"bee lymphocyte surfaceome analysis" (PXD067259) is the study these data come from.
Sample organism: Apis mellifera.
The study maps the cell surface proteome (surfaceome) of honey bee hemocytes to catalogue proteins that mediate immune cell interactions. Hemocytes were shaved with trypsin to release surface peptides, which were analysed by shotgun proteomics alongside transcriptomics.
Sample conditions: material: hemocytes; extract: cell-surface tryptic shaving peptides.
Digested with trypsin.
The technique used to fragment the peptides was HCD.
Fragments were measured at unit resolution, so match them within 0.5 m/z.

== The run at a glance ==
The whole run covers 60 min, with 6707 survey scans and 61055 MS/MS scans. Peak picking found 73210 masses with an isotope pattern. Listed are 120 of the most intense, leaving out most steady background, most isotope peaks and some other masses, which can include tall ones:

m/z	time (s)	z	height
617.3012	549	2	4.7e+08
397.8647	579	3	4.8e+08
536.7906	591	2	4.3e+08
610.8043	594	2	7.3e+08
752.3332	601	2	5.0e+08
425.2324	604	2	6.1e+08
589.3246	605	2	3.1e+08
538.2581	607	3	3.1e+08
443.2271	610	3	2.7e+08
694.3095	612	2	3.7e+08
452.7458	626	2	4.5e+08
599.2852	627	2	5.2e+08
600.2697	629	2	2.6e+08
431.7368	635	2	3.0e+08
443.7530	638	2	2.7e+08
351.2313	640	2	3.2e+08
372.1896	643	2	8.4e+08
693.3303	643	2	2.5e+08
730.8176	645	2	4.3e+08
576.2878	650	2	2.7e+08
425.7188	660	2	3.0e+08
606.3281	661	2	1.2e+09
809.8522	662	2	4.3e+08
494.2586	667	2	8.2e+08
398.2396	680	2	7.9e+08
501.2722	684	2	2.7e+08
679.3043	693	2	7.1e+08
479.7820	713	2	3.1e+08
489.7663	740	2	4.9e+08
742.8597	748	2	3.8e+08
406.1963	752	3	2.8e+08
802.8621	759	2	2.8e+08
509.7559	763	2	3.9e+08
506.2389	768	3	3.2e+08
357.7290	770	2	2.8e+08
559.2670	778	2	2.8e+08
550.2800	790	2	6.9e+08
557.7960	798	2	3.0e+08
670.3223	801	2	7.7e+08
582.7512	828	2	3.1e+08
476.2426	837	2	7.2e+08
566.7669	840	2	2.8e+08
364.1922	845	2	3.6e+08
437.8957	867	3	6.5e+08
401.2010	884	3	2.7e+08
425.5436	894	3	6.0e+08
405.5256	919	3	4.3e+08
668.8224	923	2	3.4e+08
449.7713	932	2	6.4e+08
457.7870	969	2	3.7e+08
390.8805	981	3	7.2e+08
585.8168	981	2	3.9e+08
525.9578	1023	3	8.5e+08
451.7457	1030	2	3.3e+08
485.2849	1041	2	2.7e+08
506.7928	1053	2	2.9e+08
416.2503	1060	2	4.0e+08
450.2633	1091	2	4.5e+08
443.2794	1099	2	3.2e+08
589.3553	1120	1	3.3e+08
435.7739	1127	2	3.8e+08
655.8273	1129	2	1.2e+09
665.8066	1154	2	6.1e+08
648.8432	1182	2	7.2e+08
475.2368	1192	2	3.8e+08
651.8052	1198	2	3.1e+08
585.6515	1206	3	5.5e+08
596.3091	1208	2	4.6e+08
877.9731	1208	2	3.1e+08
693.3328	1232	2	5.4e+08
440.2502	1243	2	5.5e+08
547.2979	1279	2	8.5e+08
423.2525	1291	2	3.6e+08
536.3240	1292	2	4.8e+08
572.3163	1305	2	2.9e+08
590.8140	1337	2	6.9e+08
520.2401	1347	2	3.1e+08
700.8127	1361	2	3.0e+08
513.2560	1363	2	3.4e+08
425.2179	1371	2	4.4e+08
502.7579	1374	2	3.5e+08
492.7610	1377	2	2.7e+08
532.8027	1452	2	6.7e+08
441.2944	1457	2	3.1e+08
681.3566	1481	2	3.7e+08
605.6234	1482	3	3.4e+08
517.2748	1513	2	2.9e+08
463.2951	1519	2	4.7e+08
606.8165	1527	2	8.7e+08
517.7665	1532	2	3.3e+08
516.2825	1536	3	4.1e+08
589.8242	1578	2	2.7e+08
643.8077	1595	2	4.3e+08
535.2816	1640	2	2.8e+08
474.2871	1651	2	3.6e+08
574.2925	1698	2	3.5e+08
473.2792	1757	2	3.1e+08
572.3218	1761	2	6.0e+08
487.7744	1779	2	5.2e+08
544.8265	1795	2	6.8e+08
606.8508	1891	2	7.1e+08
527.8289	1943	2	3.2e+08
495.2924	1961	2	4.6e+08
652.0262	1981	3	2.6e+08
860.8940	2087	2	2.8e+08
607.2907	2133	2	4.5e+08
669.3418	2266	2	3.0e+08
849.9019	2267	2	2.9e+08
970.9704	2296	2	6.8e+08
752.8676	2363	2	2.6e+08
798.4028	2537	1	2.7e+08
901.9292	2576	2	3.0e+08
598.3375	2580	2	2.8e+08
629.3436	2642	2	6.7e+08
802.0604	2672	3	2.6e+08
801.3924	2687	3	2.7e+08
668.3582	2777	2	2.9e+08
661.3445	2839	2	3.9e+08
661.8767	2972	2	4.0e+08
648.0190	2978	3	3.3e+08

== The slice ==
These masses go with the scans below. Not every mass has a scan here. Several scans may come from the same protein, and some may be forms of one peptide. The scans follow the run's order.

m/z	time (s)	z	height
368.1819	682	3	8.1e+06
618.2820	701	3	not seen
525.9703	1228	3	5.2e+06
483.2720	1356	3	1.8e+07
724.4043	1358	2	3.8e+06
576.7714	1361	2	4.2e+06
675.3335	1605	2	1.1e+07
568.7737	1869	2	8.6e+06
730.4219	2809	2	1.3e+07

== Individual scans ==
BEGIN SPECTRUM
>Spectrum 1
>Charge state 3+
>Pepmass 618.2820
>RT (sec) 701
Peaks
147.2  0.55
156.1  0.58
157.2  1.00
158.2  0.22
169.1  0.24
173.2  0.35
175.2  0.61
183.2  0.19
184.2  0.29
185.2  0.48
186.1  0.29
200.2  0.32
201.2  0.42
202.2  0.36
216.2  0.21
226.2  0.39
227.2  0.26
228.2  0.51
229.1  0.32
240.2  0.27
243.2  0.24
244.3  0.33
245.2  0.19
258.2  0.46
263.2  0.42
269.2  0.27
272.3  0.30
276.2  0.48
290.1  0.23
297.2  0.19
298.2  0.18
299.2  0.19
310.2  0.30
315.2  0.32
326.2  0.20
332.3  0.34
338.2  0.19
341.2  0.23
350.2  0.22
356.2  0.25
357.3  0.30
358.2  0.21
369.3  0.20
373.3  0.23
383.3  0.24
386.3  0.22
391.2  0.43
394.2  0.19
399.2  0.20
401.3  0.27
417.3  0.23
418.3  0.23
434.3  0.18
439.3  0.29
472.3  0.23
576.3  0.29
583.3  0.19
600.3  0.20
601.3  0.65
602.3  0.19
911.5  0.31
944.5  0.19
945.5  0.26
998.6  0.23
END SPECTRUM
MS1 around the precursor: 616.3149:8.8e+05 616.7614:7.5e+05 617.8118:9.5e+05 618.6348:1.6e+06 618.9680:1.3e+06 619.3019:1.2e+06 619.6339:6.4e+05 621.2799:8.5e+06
Leading candidate: TRDFTVSAMHGDMEQK 45% / DELNYESSSSNTSKYK as its M+1 isotope 10%
Identified fragments (first sequence):
- 147.2: y1
- 240.2: b2-H2O
- 258.2: b2
- 356.2: b3-NH3
- 373.3: b3

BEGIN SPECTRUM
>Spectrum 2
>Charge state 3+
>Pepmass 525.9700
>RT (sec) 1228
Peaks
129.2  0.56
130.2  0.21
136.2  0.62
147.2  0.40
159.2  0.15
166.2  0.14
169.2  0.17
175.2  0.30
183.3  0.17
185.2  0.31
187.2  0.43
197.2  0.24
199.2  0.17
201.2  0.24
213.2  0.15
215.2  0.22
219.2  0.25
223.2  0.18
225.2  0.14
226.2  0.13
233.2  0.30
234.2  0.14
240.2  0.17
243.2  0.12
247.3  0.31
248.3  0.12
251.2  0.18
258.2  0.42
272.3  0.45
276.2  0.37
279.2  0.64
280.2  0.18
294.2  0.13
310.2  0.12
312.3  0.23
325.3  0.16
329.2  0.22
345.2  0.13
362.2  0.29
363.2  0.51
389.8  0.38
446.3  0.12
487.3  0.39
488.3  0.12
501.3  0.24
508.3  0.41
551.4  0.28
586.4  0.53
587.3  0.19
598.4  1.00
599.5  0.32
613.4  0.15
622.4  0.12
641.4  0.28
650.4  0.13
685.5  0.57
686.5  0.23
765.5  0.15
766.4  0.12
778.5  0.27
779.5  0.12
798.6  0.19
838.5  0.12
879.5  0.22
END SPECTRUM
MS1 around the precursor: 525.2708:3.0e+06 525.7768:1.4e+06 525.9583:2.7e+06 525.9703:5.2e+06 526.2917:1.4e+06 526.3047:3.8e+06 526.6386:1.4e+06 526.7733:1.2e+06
Leading candidate: KLDQGVHIVVGTPGR 99%
Identified fragments:
- 175.2: y1
- 225.2: b2-NH3
- 243.2: b4++
- 329.2: y3
- 389.8: b7++
- 446.3: b8++
- 487.3: y5
- 488.3: y5 iso1
- 586.4: y6
- 587.3: y6 iso1
- 641.4: b6
- 685.5: y7
- 686.5: y7 iso1
- 778.5: b7
- 779.5: b7 iso1
- 798.6: y8

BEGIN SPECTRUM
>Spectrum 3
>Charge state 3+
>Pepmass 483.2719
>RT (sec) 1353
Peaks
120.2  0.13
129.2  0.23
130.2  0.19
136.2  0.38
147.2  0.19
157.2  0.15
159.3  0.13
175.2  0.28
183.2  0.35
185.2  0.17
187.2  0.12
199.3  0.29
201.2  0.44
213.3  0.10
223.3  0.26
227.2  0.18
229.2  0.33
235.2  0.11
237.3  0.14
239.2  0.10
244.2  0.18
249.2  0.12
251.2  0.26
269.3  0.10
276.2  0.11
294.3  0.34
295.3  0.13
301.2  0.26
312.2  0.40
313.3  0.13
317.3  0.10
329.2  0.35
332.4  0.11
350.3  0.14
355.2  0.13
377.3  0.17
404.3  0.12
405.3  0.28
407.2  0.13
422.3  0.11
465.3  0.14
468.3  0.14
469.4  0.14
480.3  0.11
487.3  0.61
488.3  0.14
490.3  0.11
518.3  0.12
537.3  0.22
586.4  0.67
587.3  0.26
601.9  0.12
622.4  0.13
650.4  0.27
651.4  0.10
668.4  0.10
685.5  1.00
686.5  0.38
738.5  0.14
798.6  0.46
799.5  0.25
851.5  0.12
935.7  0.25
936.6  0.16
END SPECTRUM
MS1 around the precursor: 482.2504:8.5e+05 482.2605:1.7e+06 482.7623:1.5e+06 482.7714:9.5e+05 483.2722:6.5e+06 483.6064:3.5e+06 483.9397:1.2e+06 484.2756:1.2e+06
Compared with scan 2, the neutral mass is about 128.09 Da lighter. The peaks in common include that scan's y1, y3, y5, y6, y7 and y8. Shifted by that mass: that scan's b7 to 650.4 (b6 here).
Leading candidate: LDQGVHIVVGTPGR 99%
Identified fragments:
- 157.2: y1-H2O
- 175.2: y1
- 201.2: a2
- 229.2: b2
- 244.2: y5++
- 329.2: y3
- 468.3: y9++
- 487.3: y5
- 488.3: y5 iso1
- 586.4: y6
- 587.3: y6 iso1
- 622.4: a6
- 650.4: b6
- 651.4: b6 iso1
- 685.5: y7
- 686.5: y7 iso1
- 798.6: y8
- 799.5: y8 iso1
- 935.7: y9
- 936.6: y9 iso1

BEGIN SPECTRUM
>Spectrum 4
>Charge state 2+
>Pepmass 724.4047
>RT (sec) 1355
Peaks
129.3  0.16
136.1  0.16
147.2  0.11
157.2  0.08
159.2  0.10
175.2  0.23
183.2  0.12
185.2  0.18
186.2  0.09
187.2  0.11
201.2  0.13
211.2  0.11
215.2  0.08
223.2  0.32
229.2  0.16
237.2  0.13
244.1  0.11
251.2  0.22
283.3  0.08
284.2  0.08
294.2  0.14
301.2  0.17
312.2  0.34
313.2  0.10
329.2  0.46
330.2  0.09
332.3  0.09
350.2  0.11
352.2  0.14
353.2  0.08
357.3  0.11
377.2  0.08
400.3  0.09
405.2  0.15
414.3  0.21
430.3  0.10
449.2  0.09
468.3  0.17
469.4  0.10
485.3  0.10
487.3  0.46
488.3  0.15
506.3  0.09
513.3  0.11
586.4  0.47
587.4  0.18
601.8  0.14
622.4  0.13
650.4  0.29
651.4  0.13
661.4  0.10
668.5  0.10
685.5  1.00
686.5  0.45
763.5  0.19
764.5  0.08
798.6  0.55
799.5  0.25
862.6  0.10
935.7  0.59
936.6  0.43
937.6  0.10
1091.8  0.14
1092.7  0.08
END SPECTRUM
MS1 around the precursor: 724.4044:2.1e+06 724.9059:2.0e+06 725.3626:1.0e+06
Same neutral mass as scan 3, at another charge and at about the same time. The peaks in common include scan 3's b6, y1, y5, y6, y7, y8, y9 and y9++.
Leading candidate: LDQGVHIVVGTPGR 99%
Identified fragments:
- 157.2: y1-H2O
- 175.2: y1
- 201.2: a2
- 211.2: b2-H2O
- 215.2: y2-NH3
- 229.2: b2
- 312.2: y3-NH3
- 329.2: a3 or y3
- 357.3: b3
- 414.3: b4
- 430.3: y4
- 468.3: y9++
- 487.3: y5
- 488.3: y5 iso1
- 513.3: b5
- 586.4: y6
- 587.4: y6 iso1
- 622.4: a6
- 650.4: b6
- 651.4: b6 iso1
- 685.5: y7
- 686.5: y7 iso1
- 763.5: b7
- 764.5: b7 iso1
- 798.6: y8
- 799.5: y8 iso1
- 862.6: b8
- 935.7: y9
- 936.6: y9 iso1
- 1091.8: y11
- 1092.7: y11 iso1

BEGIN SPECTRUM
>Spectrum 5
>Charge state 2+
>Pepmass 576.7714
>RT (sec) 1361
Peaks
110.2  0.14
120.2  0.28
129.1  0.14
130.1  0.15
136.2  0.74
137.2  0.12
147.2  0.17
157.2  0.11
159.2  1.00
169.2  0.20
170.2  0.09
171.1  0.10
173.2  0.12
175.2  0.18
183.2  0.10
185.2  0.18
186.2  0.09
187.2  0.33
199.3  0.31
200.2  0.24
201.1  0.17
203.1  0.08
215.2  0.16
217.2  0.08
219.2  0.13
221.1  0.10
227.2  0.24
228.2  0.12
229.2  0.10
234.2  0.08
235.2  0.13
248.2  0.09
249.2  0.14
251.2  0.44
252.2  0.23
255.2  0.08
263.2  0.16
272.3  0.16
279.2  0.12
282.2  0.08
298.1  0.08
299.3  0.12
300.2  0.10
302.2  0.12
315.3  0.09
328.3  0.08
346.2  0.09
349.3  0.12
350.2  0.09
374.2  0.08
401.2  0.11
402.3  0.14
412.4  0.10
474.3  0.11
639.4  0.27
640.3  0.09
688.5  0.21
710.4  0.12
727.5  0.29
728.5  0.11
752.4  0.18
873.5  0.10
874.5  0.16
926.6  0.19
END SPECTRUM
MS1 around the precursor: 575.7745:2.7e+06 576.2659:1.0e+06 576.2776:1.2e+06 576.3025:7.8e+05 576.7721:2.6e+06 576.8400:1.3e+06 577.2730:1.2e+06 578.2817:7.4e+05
Leading candidate: VDWLTESM[Oxidation]R 95%
Identified fragments:
- 157.2: y1-H2O
- 159.2: Imm-W
- 175.2: y1
- 187.2: a2
- 215.2: b2
- 401.2: b3
- 639.4: y5
- 640.3: y5 iso1
- 752.4: y6

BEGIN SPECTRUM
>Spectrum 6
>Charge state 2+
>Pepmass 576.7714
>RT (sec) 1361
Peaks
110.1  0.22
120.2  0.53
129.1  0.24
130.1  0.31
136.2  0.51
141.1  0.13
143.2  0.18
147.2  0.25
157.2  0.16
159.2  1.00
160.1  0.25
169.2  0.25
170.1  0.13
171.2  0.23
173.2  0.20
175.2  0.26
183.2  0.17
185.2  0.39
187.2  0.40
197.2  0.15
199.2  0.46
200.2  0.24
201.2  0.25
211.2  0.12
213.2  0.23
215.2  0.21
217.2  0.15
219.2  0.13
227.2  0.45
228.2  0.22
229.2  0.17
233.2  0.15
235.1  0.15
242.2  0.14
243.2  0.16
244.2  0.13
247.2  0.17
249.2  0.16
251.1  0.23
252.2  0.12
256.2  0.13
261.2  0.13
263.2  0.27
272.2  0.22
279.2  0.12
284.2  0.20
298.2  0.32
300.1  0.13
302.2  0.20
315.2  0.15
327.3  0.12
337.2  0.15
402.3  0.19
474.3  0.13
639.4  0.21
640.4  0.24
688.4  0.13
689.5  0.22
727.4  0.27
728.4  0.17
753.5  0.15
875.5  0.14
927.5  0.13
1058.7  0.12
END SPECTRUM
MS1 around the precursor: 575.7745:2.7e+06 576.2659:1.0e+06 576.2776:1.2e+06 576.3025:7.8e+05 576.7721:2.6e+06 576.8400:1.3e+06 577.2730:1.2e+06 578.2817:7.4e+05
Same precursor as scan 5 and at about the same time. The peaks in common include scan 5's b2, y1 and y5.
Leading candidate: VDWLTESM[Oxidation]R 90%
Identified fragments:
- 157.2: y1-H2O
- 159.2: Imm-W
- 175.2: y1
- 187.2: a2
- 197.2: b2-H2O
- 215.2: b2
- 639.4: y5

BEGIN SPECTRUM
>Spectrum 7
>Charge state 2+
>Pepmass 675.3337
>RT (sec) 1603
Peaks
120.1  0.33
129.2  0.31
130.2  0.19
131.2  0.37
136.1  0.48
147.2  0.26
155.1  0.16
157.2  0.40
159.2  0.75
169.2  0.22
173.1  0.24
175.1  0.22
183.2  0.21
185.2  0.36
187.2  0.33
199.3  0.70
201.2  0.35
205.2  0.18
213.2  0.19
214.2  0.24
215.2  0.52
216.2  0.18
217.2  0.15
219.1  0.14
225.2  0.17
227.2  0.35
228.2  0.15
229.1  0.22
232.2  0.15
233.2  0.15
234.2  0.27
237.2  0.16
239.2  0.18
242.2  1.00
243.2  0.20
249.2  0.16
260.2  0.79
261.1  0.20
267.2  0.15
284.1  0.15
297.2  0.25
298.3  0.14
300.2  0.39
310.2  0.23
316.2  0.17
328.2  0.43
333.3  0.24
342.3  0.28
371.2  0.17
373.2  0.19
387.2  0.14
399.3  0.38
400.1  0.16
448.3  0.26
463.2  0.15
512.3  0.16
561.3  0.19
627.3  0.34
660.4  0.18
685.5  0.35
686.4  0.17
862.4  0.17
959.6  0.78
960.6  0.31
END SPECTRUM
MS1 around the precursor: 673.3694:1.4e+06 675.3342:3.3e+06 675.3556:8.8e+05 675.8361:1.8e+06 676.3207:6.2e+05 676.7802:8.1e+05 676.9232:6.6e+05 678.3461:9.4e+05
Leading candidate: SATMPSDVLDVSK 99%
Identified fragments:
- 129.2: y1-H2O
- 131.2: a2
- 147.2: y1
- 159.2: b2
- 232.2: a3
- 234.2: y2
- 242.2: b3-H2O
- 260.2: b3
- 333.3: y3
- 373.2: b4-H2O
- 448.3: y4
- 561.3: y5
- 660.4: y6
- 862.4: y8
- 959.6: y9
- 960.6: y9 iso1

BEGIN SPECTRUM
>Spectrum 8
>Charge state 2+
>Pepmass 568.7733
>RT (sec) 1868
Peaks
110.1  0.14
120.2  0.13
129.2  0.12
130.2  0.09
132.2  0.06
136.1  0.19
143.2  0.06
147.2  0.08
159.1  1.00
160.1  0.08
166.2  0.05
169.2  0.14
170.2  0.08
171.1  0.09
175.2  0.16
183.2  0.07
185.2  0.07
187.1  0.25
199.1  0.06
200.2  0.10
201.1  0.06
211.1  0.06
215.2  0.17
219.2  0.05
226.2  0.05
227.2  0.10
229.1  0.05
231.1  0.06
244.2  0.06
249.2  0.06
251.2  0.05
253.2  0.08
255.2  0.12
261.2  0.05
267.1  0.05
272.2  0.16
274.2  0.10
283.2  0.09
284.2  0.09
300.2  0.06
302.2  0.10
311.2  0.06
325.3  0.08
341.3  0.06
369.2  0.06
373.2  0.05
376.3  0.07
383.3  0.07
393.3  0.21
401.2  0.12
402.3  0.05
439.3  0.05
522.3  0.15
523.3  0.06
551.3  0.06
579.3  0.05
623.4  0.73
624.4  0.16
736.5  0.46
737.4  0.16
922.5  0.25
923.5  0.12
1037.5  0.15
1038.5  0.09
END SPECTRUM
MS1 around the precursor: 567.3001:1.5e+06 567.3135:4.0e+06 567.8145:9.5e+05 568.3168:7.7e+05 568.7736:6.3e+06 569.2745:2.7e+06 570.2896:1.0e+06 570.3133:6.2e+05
Against scan 5, this peptide measures about 16.00 Da lighter. The peaks in common include scan 5's b2, b3 and y1. Moved by the same mass: scan 5's y5 to 623.4, y6 to 736.5.
Leading candidate: VDWLTESMR 99%
Identified fragments:
- 159.1: Imm-W
- 175.2: y1
- 187.1: a2
- 215.2: b2
- 373.2: a3
- 376.3: y3-NH3
- 383.3: b3-H2O
- 393.3: y3
- 401.2: b3
- 522.3: y4
- 523.3: y4 iso1
- 623.4: y5
- 624.4: y5 iso1
- 736.5: y6
- 737.4: y6 iso1
- 922.5: y7
- 923.5: y7 iso1
- 1037.5: y8
- 1038.5: y8 iso1

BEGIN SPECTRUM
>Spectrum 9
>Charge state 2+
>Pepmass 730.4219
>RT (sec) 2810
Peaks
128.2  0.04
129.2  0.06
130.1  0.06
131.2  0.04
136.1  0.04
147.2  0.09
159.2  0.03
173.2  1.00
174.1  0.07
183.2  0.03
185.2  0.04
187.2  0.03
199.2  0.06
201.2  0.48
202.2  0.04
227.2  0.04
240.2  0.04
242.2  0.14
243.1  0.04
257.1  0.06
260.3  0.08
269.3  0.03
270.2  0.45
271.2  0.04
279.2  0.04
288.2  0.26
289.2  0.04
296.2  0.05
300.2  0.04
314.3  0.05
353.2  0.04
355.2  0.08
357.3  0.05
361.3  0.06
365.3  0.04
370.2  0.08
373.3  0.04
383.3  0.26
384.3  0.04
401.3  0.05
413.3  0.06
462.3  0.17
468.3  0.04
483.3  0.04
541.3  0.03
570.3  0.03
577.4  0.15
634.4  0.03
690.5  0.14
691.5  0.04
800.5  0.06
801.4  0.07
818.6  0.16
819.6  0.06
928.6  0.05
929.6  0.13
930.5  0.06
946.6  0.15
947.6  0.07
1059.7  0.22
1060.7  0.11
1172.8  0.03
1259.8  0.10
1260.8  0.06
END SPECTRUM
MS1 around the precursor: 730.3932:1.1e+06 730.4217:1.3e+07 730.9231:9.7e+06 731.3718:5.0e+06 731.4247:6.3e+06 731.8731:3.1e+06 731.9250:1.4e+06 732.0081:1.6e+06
Leading candidate: SISILQQIDTTIK 99%
Identified fragments:
- 129.2: y1-H2O
- 147.2: y1
- 173.2: a2
- 183.2: b2-H2O
- 201.2: b2
- 242.2: y2-H2O
- 270.2: b3-H2O
- 288.2: b3
- 361.3: y3
- 373.3: a4
- 383.3: b4-H2O
- 401.3: b4
- 462.3: y4
- 577.4: y5
- 690.5: y6
- 691.5: y6 iso1
- 800.5: y7-H2O
- 801.4: y7-NH3
- 818.6: y7
- 819.6: y7 iso1
- 928.6: y8-H2O
- 929.6: y8-NH3
- 930.5: y8-NH3 iso1
- 946.6: y8
- 947.6: y8 iso1
- 1059.7: y9
- 1060.7: y9 iso1
- 1259.8: y11
- 1260.8: y11 iso1

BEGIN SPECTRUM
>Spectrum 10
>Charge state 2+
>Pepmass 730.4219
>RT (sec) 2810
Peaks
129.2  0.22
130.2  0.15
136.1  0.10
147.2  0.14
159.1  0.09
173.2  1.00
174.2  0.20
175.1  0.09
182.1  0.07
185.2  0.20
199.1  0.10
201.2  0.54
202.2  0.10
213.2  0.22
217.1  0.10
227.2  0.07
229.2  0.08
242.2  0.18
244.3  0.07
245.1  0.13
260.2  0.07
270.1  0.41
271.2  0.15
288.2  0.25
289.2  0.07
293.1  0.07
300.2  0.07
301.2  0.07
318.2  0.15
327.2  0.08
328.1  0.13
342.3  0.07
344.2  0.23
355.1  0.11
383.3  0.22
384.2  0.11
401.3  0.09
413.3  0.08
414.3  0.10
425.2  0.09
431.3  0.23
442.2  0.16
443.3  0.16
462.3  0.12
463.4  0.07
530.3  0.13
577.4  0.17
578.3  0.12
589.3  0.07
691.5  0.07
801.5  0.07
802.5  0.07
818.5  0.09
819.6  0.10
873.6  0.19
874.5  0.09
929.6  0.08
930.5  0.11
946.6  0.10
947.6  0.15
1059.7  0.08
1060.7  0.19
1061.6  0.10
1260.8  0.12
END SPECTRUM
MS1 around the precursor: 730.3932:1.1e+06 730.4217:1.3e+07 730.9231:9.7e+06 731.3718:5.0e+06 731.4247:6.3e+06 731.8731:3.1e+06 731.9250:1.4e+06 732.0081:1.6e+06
Same precursor as scan 9 and at about the same time. The peaks in common include that scan's b3, b4, y1, y4, y5, y7, y8 and y9.
Leading candidate: SISILQQIDTTIK 99%
Identified fragments:
- 129.2: y1-H2O
- 147.2: y1
- 173.2: a2
- 201.2: b2
- 242.2: y2-H2O
- 270.1: b3-H2O
- 288.2: b3
- 344.2: y3-NH3
- 383.3: b4-H2O
- 401.3: b4
- 462.3: y4
- 530.3: y9++
- 577.4: y5
- 801.5: y7-NH3
- 818.5: y7
- 929.6: y8-NH3
- 946.6: y8
- 1059.7: y9

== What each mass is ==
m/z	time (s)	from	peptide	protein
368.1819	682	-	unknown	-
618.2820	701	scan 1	TRDFTVSAMHGDMEQK (only a guess)	Eukaryotic initiation factor 4A (A0A7M7R795), if the peptide is right
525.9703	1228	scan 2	KLDQGVHIVVGTPGR	Eukaryotic initiation factor 4A (A0A7M7R795)
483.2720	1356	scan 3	LDQGVHIVVGTPGR	Eukaryotic initiation factor 4A (A0A7M7R795)
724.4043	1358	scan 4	LDQGVHIVVGTPGR	Eukaryotic initiation factor 4A (A0A7M7R795)
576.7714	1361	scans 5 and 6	VDWLTESM[Oxidation]R	Eukaryotic initiation factor 4A (A0A7M7R795)
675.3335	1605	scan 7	SATMPSDVLDVSK	Eukaryotic initiation factor 4A (A0A7M7R795)
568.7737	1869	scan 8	VDWLTESMR	Eukaryotic initiation factor 4A (A0A7M7R795)
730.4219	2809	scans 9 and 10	SISILQQIDTTIK	Eukaryotic initiation factor 4A (A0A7M7R795)

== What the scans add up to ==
- Scans 2, 3, 4, 5, 6, 7, 8, 9 and 10: 5 peptides of Eukaryotic initiation factor 4A (411989, A0A7M7R795). These scans cover residues 105-117, 164-178, 230-242 and 302-310 of its 423 residues. Scan 1 may belong here too.